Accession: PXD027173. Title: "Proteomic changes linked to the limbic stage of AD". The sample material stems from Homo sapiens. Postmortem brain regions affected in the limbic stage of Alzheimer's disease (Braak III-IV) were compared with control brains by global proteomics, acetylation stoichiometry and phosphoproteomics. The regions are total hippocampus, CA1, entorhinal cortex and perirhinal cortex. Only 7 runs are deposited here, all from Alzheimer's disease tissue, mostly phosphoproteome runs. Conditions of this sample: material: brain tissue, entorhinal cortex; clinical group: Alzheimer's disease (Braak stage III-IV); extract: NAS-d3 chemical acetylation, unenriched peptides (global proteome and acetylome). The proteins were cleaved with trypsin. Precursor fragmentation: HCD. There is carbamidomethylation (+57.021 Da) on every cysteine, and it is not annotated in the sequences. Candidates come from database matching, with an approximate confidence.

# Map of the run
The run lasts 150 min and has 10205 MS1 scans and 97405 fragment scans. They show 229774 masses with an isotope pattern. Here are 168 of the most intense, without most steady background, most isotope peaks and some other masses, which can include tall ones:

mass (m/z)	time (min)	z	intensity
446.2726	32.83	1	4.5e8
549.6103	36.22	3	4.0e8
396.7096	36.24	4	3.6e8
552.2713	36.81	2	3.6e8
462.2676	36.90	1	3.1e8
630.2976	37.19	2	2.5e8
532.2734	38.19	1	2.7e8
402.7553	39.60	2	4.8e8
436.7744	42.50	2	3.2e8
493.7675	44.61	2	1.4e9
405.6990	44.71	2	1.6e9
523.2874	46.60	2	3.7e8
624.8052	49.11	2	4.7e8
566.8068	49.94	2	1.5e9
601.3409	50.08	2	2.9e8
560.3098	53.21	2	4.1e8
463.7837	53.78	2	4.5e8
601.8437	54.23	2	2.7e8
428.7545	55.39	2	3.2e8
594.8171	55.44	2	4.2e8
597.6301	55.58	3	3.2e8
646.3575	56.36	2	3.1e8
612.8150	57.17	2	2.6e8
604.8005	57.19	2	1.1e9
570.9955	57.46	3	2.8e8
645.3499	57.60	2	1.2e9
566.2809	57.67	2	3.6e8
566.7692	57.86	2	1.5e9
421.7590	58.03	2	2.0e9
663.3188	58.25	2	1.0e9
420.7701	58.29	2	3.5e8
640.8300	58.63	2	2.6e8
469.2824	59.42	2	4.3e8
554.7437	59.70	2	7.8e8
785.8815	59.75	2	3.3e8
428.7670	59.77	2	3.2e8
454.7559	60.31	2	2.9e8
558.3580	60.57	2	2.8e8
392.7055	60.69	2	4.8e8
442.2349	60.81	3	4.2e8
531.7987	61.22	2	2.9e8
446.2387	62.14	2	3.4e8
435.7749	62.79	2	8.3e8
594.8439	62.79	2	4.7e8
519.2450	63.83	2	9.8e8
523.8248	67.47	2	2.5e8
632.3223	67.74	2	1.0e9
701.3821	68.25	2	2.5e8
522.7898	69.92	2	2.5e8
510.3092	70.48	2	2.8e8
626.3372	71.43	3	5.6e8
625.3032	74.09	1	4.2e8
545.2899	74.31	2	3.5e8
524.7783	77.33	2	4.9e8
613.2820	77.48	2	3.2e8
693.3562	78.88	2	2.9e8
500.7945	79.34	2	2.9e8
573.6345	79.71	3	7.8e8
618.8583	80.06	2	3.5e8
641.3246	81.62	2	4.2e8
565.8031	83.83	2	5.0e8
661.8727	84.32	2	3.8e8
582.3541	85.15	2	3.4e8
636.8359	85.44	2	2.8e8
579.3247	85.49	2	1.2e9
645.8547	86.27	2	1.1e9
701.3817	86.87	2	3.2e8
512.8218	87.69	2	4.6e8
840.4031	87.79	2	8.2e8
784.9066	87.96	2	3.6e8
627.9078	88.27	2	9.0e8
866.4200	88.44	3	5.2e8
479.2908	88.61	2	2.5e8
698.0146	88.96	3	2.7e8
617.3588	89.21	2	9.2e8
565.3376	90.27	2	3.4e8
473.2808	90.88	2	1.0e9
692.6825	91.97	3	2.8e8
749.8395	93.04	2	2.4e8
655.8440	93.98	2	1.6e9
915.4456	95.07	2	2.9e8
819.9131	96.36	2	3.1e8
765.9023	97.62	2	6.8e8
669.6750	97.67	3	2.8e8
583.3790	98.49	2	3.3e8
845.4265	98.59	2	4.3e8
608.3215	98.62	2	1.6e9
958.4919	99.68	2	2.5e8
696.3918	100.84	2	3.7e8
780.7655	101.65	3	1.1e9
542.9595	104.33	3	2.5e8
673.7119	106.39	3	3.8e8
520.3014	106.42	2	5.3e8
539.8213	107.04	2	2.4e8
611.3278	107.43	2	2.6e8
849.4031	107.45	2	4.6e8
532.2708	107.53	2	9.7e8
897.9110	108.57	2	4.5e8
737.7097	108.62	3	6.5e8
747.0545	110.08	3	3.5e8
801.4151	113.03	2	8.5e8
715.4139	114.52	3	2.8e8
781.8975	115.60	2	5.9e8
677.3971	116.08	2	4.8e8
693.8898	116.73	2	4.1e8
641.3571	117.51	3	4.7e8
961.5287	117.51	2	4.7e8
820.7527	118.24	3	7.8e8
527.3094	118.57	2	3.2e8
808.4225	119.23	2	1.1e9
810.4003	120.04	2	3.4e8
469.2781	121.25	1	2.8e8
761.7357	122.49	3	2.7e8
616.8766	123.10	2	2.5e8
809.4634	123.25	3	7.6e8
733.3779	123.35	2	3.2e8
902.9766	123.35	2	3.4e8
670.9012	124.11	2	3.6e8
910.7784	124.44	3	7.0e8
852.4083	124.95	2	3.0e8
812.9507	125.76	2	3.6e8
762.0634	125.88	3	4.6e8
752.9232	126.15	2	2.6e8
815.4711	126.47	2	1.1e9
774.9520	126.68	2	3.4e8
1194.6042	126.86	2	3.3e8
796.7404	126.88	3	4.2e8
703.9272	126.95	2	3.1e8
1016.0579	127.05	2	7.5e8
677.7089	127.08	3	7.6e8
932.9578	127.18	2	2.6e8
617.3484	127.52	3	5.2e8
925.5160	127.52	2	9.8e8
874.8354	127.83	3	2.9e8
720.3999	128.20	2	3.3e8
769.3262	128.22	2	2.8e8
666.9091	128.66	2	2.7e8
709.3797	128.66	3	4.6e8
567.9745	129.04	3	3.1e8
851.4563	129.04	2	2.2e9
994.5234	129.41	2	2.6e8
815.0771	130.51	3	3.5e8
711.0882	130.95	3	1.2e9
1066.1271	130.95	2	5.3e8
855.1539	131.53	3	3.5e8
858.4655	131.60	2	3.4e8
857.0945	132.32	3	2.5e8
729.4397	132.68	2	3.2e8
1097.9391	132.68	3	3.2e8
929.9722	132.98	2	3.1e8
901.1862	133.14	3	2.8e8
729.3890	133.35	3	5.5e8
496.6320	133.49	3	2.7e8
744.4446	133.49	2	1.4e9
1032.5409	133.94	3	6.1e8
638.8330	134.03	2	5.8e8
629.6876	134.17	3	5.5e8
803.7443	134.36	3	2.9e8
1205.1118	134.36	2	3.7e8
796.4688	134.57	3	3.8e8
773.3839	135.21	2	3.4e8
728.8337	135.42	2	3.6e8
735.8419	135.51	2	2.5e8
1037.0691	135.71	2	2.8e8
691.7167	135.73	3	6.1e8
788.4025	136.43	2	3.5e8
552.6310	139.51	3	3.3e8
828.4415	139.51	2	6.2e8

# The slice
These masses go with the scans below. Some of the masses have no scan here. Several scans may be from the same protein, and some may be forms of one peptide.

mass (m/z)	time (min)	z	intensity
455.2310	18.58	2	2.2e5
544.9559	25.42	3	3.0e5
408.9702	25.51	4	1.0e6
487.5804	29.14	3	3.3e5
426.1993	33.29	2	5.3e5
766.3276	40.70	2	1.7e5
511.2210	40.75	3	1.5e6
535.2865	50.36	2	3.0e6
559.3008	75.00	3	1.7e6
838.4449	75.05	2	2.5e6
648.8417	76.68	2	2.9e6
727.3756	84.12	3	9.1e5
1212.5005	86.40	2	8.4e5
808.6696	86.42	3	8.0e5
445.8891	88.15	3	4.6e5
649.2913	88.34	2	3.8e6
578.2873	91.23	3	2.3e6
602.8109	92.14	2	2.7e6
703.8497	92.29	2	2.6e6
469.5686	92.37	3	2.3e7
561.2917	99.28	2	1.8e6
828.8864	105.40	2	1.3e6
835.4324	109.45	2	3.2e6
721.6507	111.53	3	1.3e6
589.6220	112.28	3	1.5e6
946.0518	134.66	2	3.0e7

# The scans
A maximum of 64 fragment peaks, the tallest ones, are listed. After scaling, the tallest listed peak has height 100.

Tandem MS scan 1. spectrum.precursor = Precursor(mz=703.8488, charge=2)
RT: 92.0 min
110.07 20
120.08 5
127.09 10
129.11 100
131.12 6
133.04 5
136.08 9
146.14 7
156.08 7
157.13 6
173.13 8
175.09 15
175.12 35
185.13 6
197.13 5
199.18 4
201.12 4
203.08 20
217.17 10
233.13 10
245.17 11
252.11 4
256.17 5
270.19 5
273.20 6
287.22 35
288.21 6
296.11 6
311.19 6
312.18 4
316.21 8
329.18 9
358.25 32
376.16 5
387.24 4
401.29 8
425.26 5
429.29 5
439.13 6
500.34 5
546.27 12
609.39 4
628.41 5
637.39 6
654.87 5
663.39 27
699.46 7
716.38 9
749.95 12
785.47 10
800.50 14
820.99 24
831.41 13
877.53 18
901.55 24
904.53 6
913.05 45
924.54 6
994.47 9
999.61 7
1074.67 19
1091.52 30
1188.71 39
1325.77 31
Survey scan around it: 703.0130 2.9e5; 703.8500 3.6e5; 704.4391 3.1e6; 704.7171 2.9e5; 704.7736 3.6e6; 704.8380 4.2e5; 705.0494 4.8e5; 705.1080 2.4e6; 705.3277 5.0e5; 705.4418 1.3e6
Marked peaks:
  175.12 y1+ +R
  312.18 y2+ +H
  425.26 y3+ +L
  716.38 y5+ +QY
  831.41 y6+ +D
  994.47 y7+ +Y
  1091.52 y8+ +P
  546.27 y8++
  203.08 b2+ +AM
  175.09 a2+
  110.07 immonium H
  136.08 immonium Y
Top hit: AMLPYDQYLHR - almost certain
Protein: Glucose-6-phosphate isomerase (GPI, P06744)

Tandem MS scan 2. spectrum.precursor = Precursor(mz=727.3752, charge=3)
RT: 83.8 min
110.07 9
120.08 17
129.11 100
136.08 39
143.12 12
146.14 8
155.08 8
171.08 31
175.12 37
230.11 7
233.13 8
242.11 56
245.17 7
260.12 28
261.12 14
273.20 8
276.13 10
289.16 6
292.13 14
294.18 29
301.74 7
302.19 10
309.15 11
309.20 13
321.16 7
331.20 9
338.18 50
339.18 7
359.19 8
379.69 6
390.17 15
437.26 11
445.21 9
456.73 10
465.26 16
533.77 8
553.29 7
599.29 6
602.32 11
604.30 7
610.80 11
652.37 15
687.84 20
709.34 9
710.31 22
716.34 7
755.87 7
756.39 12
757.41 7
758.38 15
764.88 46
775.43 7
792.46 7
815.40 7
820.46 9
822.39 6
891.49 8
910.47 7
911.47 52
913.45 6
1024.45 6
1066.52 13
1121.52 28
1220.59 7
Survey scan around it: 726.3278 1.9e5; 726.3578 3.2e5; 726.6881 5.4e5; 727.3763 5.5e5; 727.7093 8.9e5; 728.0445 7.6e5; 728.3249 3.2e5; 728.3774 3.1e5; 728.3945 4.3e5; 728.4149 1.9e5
Marked peaks:
  175.12 y1+ +R
  604.30 y6+
  758.38 y8+ +PG
  379.69 y8++
  815.40 y9+ +G
  456.73 y10++ +P
  1066.52 y12+ +PG
  533.77 y12++
  1220.59 y14+ +PG
  610.80 y14++
  687.84 y16++ +PG
  716.34 y17++ +G
  764.88 y18++ +P
  911.47 y21++ +PPV
  260.12 b3+ +STA
  359.19 b4+ +V
  553.29 b6+ +PP
  652.37 b7+ +V
  755.87 y18-H2O++
  171.08 b2-H2O+
  242.11 b3-H2O+
  331.20 a4+
  294.18 internal VPP
  309.15 internal PGPG
Top hit: STAVPPVPGPGPGPGPGPGPGSTSR - almost certain
Protein: Protein bassoon (BSN, Q9UPA5)

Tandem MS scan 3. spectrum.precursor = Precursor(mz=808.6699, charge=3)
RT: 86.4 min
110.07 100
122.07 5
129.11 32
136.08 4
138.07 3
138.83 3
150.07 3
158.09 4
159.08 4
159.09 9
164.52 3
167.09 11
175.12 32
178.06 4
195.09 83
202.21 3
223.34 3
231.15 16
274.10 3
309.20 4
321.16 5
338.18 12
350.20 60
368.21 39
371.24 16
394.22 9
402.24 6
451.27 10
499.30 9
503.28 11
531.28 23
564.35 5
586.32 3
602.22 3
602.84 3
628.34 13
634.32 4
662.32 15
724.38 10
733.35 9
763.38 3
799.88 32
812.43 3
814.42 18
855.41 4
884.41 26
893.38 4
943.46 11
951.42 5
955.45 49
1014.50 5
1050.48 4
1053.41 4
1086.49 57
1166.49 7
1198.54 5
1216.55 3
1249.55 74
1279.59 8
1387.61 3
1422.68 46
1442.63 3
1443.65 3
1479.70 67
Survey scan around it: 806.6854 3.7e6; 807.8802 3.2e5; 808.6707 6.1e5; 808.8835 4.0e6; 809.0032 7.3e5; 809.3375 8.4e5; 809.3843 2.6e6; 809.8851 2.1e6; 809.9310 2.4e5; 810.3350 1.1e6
Marked peaks:
  175.12 y1+ +R
  371.24 y3+ +PV
  499.30 y4+ +Q
  628.34 y5+ +E
  814.42 y6+ +W
  943.46 y7+ +E
  1014.50 y8+ +A
  1216.55 y10+ +DS
  159.08 b2+ +SA
  274.10 b3+ +D
  158.09 y1-NH3+
  1198.54 y10-H2O+
  1442.63 y12-H2O+
  602.22 b6-H2O+
  159.09 immonium W
Top hit: SADCSVQTDDEDSAEWEQPVR - highly likely
Protein: Protein bassoon (BSN, Q9UPA5)

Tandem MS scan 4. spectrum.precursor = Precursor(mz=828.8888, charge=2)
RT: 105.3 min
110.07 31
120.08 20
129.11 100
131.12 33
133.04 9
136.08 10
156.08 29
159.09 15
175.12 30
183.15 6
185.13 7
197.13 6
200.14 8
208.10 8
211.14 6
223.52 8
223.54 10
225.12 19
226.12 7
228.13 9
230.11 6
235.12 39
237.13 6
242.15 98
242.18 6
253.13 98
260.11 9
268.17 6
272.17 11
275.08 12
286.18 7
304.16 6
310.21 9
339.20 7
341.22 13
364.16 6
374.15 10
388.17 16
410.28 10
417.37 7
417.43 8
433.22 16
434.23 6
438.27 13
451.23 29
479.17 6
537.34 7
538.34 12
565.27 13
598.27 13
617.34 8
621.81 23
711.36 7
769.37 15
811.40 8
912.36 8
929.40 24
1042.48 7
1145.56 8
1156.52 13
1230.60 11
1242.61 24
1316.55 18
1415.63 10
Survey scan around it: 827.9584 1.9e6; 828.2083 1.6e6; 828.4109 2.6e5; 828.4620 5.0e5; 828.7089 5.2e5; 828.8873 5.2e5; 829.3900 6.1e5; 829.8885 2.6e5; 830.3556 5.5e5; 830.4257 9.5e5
Marked peaks:
  156.08 y1+ +H
  253.13 y2+ +P
  451.23 y4+ +PT
  565.27 y5+ +N
  769.37 y7+ +GF
  929.40 y8+ +C
  1042.48 y9+ +L
  1156.52 y10+ +N
  1316.55 y11+ +C
  1415.63 y12+ +V
  242.15 b2+ +LQ
  341.22 b3+ +V
  235.12 y2-H2O+
  433.22 y4-H2O+
  912.36 y8-NH3+
  225.12 b2-NH3+
  598.27 b5-NH3+
  711.36 b6-NH3+
  200.14 internal QV-CO
  228.13 internal QV
  260.11 internal VC
  275.08 internal CN
  374.15 internal VCN
  388.17 internal QVC
  479.17 internal CGFN
  110.07 immonium H
  120.08 immonium F
  133.04 immonium C(cam)
Top hit: LQVCNLCGFNPTPH - almost certain
Protein: Protein bassoon (BSN, Q9UPA5)

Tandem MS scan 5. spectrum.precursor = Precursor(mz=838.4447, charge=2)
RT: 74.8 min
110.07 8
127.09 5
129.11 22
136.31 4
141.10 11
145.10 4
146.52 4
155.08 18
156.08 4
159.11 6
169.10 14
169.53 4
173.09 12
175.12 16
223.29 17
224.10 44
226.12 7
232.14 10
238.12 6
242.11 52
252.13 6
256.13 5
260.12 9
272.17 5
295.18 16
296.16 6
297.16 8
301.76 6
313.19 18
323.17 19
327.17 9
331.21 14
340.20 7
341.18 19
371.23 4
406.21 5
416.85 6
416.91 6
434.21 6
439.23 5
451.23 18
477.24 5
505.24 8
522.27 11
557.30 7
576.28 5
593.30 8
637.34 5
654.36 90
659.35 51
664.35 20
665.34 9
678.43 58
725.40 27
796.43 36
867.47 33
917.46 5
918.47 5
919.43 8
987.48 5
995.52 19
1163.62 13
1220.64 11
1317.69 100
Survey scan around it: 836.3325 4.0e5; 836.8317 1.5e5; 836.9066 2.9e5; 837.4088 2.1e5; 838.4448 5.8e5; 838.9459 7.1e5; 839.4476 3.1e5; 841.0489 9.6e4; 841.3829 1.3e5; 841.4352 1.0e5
Marked peaks:
  175.12 y1+ +R
  232.14 y2+ +G
  331.21 y3+ +V
  557.30 y5+ +PE
  654.36 y6+ +P
  725.40 y7+ +A
  796.43 y8+ +A
  867.47 y9+ +A
  995.52 y10+ +Q
  1163.62 y12+ +PA
  1220.64 y13+ +G
  1317.69 y14+ +P
  659.35 y14++
  173.09 b2+ +AT
  260.12 b3+ +S
  155.08 b2-H2O+
  242.11 b3-H2O+
  341.18 b4-H2O+
  145.10 a2+
  141.10 internal PA-CO
  169.10 internal PA
  226.12 internal GPA
  252.13 internal PGP
  297.16 internal PAQ
  323.17 internal PGPA
  451.23 internal PGPAQ
  522.27 internal PGPAQA
Top hit: ATSVPGPAQAAAPPEVGR - almost certain
Protein: Protein bassoon (BSN, Q9UPA5)

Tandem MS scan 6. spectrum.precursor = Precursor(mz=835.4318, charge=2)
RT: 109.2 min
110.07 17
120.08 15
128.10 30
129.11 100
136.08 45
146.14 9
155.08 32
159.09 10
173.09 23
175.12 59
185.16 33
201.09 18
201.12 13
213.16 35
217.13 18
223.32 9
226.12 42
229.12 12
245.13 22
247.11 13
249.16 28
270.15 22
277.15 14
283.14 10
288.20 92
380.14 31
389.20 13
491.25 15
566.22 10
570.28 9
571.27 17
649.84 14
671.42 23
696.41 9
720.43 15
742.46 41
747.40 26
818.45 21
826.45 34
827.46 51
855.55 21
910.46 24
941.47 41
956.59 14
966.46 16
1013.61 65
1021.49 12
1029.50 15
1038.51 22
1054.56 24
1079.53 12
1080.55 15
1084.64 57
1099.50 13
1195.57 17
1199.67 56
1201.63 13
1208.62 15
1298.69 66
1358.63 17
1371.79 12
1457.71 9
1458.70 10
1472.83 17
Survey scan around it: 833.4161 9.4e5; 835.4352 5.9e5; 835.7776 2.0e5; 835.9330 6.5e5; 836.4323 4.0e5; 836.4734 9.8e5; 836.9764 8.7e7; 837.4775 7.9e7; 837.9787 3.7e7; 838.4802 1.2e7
Marked peaks:
  175.12 y1+ +R
  288.20 y2+ +L
  747.40 y7+
  910.46 y8+ +Y
  1038.51 y9+ +Q
  1208.62 y11+ +GL
  277.15 b2+ +YL
  1021.49 y9-NH3+
  249.16 a2+
  136.08 immonium Y
Top hit: YLGQGLQYGSVTDLR - almost certain
Protein: Protein bassoon (BSN, Q9UPA5)

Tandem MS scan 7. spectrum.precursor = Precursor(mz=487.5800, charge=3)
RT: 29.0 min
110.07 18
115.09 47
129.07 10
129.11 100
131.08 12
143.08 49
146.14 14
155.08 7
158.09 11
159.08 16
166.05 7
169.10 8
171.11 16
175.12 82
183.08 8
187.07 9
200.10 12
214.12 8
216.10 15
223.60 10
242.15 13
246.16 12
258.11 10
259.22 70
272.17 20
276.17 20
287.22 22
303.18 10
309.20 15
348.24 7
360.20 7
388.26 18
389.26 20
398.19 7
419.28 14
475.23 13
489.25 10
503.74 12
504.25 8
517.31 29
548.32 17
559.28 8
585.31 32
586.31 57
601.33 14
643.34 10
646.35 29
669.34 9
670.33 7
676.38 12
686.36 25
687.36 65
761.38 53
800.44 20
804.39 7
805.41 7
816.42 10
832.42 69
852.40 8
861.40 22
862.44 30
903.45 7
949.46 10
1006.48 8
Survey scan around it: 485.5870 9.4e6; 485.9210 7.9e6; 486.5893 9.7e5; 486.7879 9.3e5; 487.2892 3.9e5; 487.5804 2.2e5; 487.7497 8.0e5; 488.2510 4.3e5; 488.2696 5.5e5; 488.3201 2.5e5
Marked peaks:
  175.12 y1+ +R
  303.18 y2+ +Q
  398.19 y6++
  852.40 y7+ +G
  949.46 y8+ +P
  475.23 y8++
  1006.48 y9+ +G
  503.74 y9++
  200.10 b2+ +AQ
  158.09 y1-NH3+
  183.08 b2-NH3+
  110.07 immonium H
Top hit: AQGVVGPGPHEEQR - almost certain
Protein: Protein bassoon (BSN, Q9UPA5)

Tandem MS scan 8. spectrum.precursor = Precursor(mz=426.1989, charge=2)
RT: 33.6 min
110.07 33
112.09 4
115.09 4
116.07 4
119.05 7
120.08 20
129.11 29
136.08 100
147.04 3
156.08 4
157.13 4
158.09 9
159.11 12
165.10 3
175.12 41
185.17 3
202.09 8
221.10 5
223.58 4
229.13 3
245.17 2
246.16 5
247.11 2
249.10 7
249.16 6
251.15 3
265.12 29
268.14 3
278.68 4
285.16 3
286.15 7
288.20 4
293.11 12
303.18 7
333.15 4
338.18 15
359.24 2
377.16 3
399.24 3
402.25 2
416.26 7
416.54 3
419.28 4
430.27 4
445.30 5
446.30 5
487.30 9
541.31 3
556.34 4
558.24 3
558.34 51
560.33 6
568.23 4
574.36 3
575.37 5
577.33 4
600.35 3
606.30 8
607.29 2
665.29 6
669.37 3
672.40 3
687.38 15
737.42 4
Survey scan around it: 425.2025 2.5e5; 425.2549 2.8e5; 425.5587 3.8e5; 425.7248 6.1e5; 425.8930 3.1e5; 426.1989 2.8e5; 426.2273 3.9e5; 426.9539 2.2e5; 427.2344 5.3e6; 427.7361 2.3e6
Marked peaks:
  175.12 y1+ +R
  338.18 y2+ +Y
  568.23 y4+ +DD
  665.29 y5+ +P
  333.15 y5++
  158.09 y1-NH3+
  159.11 a2+
  112.09 immonium R-NH3
  136.08 immonium Y
Top hit: SVPDDYR - highly likely
Protein: Lethal(2) giant larvae protein homolog 1 (LLGL1, Q15334)
Likely co-fragmented peptide: YEAAIQR, 2+, precursor 425.72. Ions: b2+ 293.11, y2+ 303.18, y3+ 416.26, y4+ 487.30, y5+ 558.34, y6+ 687.38

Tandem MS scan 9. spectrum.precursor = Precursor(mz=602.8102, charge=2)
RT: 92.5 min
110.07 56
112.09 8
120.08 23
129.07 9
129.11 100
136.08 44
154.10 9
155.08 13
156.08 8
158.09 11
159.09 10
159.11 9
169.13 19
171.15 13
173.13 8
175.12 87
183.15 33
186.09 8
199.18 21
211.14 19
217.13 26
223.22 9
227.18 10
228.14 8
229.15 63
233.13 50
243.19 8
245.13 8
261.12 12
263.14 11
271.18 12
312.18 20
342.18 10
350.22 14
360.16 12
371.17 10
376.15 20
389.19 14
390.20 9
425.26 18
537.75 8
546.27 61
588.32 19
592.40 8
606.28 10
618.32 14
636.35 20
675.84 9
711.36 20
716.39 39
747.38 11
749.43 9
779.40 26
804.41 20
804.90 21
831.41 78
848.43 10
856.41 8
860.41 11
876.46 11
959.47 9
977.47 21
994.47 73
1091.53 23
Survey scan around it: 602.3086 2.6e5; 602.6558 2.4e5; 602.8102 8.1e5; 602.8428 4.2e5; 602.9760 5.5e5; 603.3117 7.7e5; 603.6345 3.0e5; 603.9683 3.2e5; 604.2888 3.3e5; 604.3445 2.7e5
Against scan 1, the neutral mass is about 202.08 Da lighter. The peaks in common include that scan's y1+, y2+, y3+, y5+, y6+, y7+, y8+ and y8++.
Marked peaks:
  175.12 y1+ +R
  312.18 y2+ +H
  425.26 y3+ +L
  588.32 y4+ +Y
  716.39 y5+ +Q
  831.41 y6+ +D
  994.47 y7+ +Y
  1091.53 y8+ +P
  546.27 y8++
  211.14 b2+ +LP
  158.09 y1-NH3+
  537.75 y8-NH3++
  183.15 a2+
  233.13 internal PY-CO
  261.12 internal PY
  376.15 internal PYD
  110.07 immonium H
  112.09 immonium R-NH3
  136.08 immonium Y
Top hit: LPYDQYLHR - almost certain
Protein: Glucose-6-phosphate isomerase (GPI, P06744)

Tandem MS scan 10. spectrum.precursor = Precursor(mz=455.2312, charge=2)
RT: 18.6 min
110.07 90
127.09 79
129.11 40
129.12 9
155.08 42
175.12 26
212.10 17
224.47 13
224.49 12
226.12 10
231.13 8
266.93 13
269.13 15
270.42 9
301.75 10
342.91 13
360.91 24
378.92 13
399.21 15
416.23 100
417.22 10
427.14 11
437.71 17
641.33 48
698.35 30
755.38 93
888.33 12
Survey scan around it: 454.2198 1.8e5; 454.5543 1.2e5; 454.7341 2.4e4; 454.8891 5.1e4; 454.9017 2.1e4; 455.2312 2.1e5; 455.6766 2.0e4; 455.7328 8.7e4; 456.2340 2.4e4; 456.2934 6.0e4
Marked peaks:
  175.12 y1+ +R
  416.23 y4+ +PGS
  641.33 y6+ +PQ
  698.35 y7+ +G
  755.38 y8+ +G
  155.08 b2+ +GP
  212.10 b3+ +G
  269.13 b4+ +G
  127.09 a2+
  226.12 internal PQ
Top hit: GPGGPQPGSR - almost certain
Protein: Protein bassoon (BSN, Q9UPA5)

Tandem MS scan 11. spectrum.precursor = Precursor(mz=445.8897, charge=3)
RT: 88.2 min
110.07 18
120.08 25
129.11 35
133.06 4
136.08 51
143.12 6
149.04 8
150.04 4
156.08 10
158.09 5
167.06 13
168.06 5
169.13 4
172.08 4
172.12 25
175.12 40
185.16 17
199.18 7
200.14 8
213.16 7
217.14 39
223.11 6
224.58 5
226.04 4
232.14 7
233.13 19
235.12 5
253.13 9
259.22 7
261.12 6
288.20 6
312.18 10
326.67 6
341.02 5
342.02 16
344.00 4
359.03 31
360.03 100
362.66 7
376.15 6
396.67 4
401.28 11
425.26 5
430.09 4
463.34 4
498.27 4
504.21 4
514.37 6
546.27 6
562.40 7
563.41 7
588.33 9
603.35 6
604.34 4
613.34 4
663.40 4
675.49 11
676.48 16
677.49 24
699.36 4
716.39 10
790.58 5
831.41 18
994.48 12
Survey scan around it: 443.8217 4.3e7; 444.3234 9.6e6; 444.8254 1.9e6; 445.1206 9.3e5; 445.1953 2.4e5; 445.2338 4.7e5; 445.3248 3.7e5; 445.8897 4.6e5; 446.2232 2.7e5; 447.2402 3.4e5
Against scan 1, this peptide measures about 71.04 Da lighter. Shared peaks include that scan's y1+, y2+, y3+, y5+, y6+, y7+ and y8++.
Marked peaks:
  175.12 y1+ +R
  312.18 y2+ +H
  425.26 y3+ +L
  588.33 y4+ +Y
  716.39 y5+ +Q
  831.41 y6+ +D
  994.48 y7+ +Y
  546.27 y8++ +P
  158.09 y1-NH3+
  699.36 y5-NH3+
  217.14 a2+
  376.15 internal PYD
  504.21 internal PYDQ
  110.07 immonium H
  136.08 immonium Y
Top hit: MLPYDQYLHR - almost certain
Protein: Glucose-6-phosphate isomerase (GPI, P06744)

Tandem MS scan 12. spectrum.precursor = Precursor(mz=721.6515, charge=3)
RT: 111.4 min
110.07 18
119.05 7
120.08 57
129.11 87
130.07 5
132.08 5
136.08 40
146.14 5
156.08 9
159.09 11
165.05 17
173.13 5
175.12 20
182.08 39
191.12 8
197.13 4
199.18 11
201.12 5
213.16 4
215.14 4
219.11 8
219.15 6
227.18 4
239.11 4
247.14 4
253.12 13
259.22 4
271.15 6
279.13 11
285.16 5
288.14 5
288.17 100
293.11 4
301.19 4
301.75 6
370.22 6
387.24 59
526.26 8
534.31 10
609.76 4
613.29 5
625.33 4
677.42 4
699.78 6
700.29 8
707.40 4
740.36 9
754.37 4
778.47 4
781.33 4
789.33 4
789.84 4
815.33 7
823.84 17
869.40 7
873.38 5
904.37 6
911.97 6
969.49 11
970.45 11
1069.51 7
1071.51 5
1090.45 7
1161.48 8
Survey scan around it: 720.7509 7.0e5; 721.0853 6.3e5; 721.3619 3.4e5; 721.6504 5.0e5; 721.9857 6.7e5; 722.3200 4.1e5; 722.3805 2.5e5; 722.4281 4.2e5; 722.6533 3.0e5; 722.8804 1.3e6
Marked peaks:
  182.08 y1+ +Y
  253.12 y2+ +A
  904.37 b9+
  1090.45 b10+ +W
  1161.48 b11+ +A
  609.76 b12++ +G
  789.33 b16++
  823.84 b17-H2O++
  873.38 b18-H2O++
  110.07 immonium H
  120.08 immonium F
  136.08 immonium Y
  159.09 immonium W
Top hit: DGAHHGPTMWAGTNSGSVFAY - highly likely
Protein: Lethal(2) giant larvae protein homolog 1 (LLGL1, Q15334)

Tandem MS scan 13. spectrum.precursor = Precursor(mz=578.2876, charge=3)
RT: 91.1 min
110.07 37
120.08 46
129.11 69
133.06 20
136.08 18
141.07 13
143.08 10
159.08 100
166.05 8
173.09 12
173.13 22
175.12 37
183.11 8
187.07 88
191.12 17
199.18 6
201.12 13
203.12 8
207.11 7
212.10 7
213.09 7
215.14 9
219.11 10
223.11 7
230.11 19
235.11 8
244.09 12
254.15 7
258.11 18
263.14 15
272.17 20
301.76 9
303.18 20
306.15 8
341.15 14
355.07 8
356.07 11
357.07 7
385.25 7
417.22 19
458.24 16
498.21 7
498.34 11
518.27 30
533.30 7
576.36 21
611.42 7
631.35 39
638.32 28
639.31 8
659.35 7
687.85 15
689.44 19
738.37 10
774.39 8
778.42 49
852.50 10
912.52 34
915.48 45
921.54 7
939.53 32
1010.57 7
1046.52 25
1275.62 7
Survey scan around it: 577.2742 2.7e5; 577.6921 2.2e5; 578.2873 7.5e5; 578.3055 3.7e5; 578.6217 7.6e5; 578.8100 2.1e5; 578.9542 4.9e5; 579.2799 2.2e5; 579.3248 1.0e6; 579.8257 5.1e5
Marked peaks:
  175.12 y1+ +R
  417.22 y4+ +GQG
  518.27 y5+ +T
  631.35 y6+ +L
  778.42 y7+ +F
  915.48 y8+ +H
  458.24 y8++
  1046.52 y9+ +M
  1275.62 y11+ +TQ
  638.32 y11++
  687.85 y12++ +V
  738.37 y13++ +T
  187.07 b2+ +DA
  258.11 b3+ +A
  341.15 b4-H2O+
  159.08 a2+
  230.11 a3+
  143.08 internal AA
  173.09 internal AT
  173.13 internal TV-CO
  183.11 internal TV-H2O
  201.12 internal TV
  215.14 internal LT
  498.21 internal TQMH
  110.07 immonium H
  120.08 immonium F
Top hit: DAATVTQMHFLTGQGR - almost certain
Protein: Lethal(2) giant larvae protein homolog 1 (LLGL1, Q15334)

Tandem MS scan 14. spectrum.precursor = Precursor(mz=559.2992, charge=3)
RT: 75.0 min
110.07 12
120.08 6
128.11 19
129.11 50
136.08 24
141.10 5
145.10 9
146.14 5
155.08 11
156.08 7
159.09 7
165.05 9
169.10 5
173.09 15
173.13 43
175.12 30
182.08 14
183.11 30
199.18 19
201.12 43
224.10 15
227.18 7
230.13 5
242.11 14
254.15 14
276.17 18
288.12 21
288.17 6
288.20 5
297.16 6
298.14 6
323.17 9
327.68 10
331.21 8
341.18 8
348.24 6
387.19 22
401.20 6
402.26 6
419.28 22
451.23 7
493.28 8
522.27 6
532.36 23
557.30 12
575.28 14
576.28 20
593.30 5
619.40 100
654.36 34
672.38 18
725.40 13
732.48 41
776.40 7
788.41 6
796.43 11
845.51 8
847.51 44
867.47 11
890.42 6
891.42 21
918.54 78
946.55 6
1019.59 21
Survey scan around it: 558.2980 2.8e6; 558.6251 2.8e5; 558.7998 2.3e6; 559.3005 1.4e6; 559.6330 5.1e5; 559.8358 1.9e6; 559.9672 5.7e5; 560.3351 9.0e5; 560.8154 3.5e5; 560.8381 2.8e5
Same neutral mass as scan 5, in a different charge state and at about the same time. Recurring here: that scan's b2+, y1+, y3+, y5+, y6+, y7+, y8+ and y9+.
Marked peaks:
  175.12 y1+ +R
  331.21 y3+ +VG
  557.30 y5+ +PE
  654.36 y6+ +P
  327.68 y6++
  725.40 y7+ +A
  796.43 y8+ +A
  867.47 y9+ +A
  173.09 b2+ +AT
  155.08 b2-H2O+
  242.11 b3-H2O+
  341.18 b4-H2O+
  145.10 a2+
Top hit: ATSVPGPAQAAAPPEVGR - highly likely
Protein: Protein bassoon (BSN, Q9UPA5)

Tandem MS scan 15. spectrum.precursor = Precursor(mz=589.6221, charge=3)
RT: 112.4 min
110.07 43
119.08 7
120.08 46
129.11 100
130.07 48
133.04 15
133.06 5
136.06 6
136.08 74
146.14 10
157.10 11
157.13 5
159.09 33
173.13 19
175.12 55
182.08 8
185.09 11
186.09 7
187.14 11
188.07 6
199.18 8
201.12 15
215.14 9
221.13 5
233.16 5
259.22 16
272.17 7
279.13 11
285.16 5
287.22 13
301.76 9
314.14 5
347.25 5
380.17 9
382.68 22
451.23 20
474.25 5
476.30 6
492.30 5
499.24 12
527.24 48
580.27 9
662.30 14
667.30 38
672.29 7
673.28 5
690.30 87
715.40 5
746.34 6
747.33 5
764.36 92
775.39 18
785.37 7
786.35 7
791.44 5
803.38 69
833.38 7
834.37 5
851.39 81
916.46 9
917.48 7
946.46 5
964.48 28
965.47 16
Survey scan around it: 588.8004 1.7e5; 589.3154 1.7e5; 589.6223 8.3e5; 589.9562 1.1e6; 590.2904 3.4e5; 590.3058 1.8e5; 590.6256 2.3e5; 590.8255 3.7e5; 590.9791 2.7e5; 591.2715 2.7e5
Marked peaks:
  175.12 y1+ +R
  451.23 y3+ +FE
  580.27 y4+ +E
  667.30 y5+ +S
  764.36 y6+ +P
  382.68 y6++
  851.39 y7+ +S
  964.48 y8+ +I
  380.17 b4+
  527.24 b5+ +F
  690.30 b6+ +Y
  803.38 b7+ +L
  746.34 y6-H2O+
  747.33 y6-NH3+
  833.38 y7-H2O+
  946.46 y8-H2O+
  672.29 b6-H2O+
  673.28 b6-NH3+
  785.37 b7-H2O+
  786.35 b7-NH3+
  499.24 a5+
  662.30 a6+
  775.39 a7+
  157.10 internal SP-CO
  173.13 internal IS-CO
  185.09 internal SP
  186.09 internal GQ
  201.12 internal IS
  314.14 internal PSE
  110.07 immonium H
  120.08 immonium F
  136.08 immonium Y
Top hit: HGQGFYLISPSEFER - almost certain
Protein: Lethal(2) giant larvae protein homolog 1 (LLGL1, Q15334)

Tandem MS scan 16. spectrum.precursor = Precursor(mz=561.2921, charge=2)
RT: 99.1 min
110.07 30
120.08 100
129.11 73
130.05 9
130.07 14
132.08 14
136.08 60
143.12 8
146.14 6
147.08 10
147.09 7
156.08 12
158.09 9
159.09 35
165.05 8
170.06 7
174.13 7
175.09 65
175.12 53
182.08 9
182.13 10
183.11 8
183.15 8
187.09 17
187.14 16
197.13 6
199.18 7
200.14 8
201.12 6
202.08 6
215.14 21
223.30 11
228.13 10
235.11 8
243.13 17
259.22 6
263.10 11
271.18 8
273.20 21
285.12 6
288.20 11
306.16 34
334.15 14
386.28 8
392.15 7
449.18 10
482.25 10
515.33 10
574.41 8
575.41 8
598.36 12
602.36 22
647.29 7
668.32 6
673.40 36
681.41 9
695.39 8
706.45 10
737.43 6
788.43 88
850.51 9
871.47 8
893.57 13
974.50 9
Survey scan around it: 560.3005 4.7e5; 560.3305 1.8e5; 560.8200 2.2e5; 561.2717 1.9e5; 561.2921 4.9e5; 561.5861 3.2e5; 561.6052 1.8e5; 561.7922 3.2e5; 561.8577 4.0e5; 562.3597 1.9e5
Marked peaks:
  175.12 y1+ +R
  288.20 y2+ +L
  515.33 y5+ +GVA
  602.36 y6+ +S
  673.40 y7+ +A
  788.43 y8+ +D
  974.50 y9+ +W
  334.15 b2+ +FW
  449.18 b3+ +D
  158.09 y1-NH3+
  306.16 a2+
  228.13 internal GVA
  120.08 immonium F
  159.09 immonium W
Top hit: FWDASGVALR - almost certain
Protein: Lethal(2) giant larvae protein homolog 1 (LLGL1, Q15334)

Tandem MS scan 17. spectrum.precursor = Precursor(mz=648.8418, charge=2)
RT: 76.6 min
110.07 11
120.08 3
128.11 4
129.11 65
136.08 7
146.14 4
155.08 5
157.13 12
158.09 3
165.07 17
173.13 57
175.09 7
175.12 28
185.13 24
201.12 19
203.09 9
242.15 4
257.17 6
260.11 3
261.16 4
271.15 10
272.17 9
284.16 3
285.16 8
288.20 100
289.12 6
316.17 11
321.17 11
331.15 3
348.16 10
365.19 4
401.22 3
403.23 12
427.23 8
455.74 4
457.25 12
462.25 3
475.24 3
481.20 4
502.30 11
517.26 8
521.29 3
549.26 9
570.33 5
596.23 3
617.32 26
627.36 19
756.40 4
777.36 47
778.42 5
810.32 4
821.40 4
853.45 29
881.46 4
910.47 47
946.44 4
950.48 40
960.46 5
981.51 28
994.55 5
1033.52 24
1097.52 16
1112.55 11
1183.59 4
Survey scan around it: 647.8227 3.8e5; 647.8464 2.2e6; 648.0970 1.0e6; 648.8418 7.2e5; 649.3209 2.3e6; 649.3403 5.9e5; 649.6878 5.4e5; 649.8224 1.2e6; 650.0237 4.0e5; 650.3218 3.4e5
Marked peaks:
  175.12 y1+ +R
  272.17 y2+ +P
  457.25 y4+ +GQ
  570.33 y5+ +L
  627.36 y6+ +G
  756.40 y7+ +E
  853.45 y8+ +P
  427.23 y8++
  910.47 y9+ +G
  455.74 y9++
  981.51 y10+ +A
  1112.55 y11+ +M
  1183.59 y12+ +A
  185.13 b2+ +IA
  316.17 b3+ +M
  158.09 y1-NH3+
  157.13 a2+
  260.11 internal MAG
  331.15 internal AMAG
Top hit: IAMAGPEGLGQPR - almost certain
Protein: Protein bassoon (BSN, Q9UPA5)

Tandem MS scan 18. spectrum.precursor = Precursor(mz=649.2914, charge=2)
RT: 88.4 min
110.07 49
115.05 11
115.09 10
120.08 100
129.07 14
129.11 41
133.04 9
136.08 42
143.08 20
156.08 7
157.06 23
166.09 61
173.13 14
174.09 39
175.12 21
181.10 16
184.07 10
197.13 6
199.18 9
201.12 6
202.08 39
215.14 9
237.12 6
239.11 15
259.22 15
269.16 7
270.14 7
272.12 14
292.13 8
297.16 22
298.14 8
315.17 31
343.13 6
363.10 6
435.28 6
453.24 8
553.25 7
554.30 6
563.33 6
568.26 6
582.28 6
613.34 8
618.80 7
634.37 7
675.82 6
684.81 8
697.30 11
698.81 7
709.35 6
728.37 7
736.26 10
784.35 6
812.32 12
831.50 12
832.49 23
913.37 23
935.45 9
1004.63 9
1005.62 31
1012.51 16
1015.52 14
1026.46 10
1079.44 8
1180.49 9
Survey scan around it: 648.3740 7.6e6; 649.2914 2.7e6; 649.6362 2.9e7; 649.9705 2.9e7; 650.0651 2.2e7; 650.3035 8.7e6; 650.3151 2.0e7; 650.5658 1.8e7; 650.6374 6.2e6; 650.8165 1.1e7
Marked peaks:
  175.12 y1+ +R
  568.26 y4+ +DFM
  697.30 y5+ +E
  812.32 y6+ +D
  913.37 y7+ +T
  1026.46 y8+ +L
  143.08 b2+ +AA
  272.12 b3+ +E
  115.09 a2+
  120.08 immonium F
Top hit: AAELTDEDFMR - almost certain
Protein: Protein bassoon (BSN, Q9UPA5)

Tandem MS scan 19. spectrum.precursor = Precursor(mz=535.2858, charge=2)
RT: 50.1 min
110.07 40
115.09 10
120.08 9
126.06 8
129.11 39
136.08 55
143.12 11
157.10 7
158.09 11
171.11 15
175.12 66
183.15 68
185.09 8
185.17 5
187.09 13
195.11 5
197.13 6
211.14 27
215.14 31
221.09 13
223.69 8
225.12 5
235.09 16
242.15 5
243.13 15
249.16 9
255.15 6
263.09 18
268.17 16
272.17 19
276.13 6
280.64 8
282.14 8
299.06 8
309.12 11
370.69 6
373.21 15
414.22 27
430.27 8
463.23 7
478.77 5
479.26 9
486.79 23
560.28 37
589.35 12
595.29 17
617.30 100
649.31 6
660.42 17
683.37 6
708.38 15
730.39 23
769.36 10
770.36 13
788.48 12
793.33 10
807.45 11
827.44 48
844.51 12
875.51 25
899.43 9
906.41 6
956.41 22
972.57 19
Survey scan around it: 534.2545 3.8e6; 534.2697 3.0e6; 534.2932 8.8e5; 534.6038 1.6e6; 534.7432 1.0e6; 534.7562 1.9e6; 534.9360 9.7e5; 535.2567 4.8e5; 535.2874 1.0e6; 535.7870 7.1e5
Marked peaks:
  175.12 y1+ +R
  463.23 y5+
  560.28 y6+ +P
  280.64 y6++
  617.30 y7+ +G
  730.39 y8+ +L
  827.44 y9+ +P
  414.22 y9++
  243.13 b2+ +LE
  158.09 y1-NH3+
  225.12 b2-H2O+
  215.14 a2+
  268.17 internal PLG
Top hit: LEPLGPGSSGR - almost certain
Protein: Protein bassoon (BSN, Q9UPA5)

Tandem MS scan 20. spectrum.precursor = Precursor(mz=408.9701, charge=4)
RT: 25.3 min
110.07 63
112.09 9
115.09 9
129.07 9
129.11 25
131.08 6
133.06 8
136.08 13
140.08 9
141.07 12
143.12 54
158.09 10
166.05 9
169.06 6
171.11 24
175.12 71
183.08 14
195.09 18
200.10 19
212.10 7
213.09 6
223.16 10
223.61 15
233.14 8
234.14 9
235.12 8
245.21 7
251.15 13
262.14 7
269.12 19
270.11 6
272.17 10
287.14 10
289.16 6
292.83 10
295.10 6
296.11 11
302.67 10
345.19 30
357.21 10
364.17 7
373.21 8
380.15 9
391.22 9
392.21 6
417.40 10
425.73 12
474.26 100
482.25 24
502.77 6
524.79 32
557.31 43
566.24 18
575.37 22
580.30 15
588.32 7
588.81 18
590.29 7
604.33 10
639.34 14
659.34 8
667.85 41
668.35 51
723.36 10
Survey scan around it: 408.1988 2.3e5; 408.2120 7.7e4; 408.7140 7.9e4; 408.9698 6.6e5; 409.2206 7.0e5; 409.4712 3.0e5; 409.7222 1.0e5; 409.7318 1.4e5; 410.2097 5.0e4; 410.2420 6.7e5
Marked peaks:
  175.12 y1+ +R
  272.17 y2+ +P
  557.31 y5+ +PST
  357.21 y6++ +R
  425.73 y7++ +H
  474.26 y8++ +P
  524.79 y9++ +T
  588.81 y10++ +Q
  639.34 y11++ +T
  667.85 y12++ +G
  171.11 b2+ +VA
  158.09 y1-NH3+
  580.30 y10-NH3++
  659.34 y12-NH3++
  723.36 y13-NH3++
  668.35 b7-H2O+
  143.12 a2+
  200.10 internal AQ
  235.12 internal PH
  269.12 internal QGT-H2O
  287.14 internal QGT
  391.22 internal PHR
  110.07 immonium H
  112.09 immonium R-NH3
Top hit: VAQGTQTPHRPSTPR - almost certain
Protein: Protein bassoon (BSN, Q9UPA5)

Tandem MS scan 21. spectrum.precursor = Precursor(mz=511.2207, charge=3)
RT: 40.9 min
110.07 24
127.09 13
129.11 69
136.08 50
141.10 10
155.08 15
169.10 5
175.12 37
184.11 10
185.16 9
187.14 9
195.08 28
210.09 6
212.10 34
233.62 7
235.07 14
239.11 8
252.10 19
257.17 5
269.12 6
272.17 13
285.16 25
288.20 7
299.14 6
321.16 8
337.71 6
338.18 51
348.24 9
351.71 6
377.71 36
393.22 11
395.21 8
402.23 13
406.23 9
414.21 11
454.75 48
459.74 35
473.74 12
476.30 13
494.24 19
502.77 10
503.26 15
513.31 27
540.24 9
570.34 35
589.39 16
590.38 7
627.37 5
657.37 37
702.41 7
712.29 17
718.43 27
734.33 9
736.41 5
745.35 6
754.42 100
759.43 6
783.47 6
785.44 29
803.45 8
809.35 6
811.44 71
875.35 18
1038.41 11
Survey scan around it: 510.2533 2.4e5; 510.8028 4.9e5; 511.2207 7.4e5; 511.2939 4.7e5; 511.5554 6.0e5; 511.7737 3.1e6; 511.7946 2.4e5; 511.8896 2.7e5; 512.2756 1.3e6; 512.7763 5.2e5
Marked peaks:
  175.12 y1+ +R
  338.18 y2+ +Y
  540.24 y4+ +SD
  712.29 y6+ +GD
  875.35 y7+ +Y
  1038.41 y8+ +Y
  169.10 b2+ +PA
  494.24 b5+ +STH
  321.16 y2-NH3+
  141.10 a2+
  110.07 immonium H
  136.08 immonium Y
Top hit: PASTHYYGDSDYR - almost certain
Protein: Protein bassoon (BSN, Q9UPA5)

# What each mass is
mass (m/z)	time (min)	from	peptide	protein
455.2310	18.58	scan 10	GPGGPQPGSR	BSN
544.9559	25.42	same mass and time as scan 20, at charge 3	VAQGTQTPHRPSTPR	BSN
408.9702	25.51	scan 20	VAQGTQTPHRPSTPR	BSN
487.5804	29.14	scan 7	AQGVVGPGPHEEQR	BSN
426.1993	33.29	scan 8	SVPDDYR	LLGL1
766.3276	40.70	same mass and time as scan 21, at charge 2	PASTHYYGDSDYR	BSN
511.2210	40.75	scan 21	PASTHYYGDSDYR	BSN
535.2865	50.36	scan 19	LEPLGPGSSGR	BSN
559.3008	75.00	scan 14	ATSVPGPAQAAAPPEVGR	BSN
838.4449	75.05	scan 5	ATSVPGPAQAAAPPEVGR	BSN
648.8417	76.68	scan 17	IAMAGPEGLGQPR	BSN
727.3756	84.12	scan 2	STAVPPVPGPGPGPGPGPGPGSTSR	BSN
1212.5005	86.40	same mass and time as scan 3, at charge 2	SADCSVQTDDEDSAEWEQPVR	BSN
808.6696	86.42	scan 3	SADCSVQTDDEDSAEWEQPVR	BSN
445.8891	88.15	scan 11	MLPYDQYLHR	GPI
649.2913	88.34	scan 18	AAELTDEDFMR	BSN
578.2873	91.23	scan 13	DAATVTQMHFLTGQGR	LLGL1
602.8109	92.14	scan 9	LPYDQYLHR	GPI
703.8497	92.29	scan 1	AMLPYDQYLHR	GPI
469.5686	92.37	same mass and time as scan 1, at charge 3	AMLPYDQYLHR	GPI
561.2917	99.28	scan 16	FWDASGVALR	LLGL1
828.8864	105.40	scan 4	LQVCNLCGFNPTPH	BSN
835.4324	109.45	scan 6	YLGQGLQYGSVTDLR	BSN
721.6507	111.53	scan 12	DGAHHGPTMWAGTNSGSVFAY	LLGL1
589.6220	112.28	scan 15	HGQGFYLISPSEFER	LLGL1
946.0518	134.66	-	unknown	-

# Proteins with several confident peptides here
- Scans 1, 9 and 11: 3 peptides of Glucose-6-phosphate isomerase (GPI, P06744). These scans cover residues 337-347 of its 558 residues.
- Scans 2, 3, 4, 5, 6, 7, 10, 14, 17, 18, 19, 20 and 21: 12 peptides of Protein bassoon (BSN, Q9UPA5). These scans cover residues 54-78, 268-277, 284-301, 490-503, 834-844, 1530-1544, 1957-1970, 2032-2046, 2511-2523, 2607-2627, 3254-3264 and 3314-3326 of its 3926 residues.
- Scans 8, 12, 13, 15 and 16: 5 peptides of Lethal(2) giant larvae protein homolog 1 (LLGL1, Q15334). These scans cover residues 74-89, 184-190, 459-468, 735-755 and 920-934 of its 1064 residues.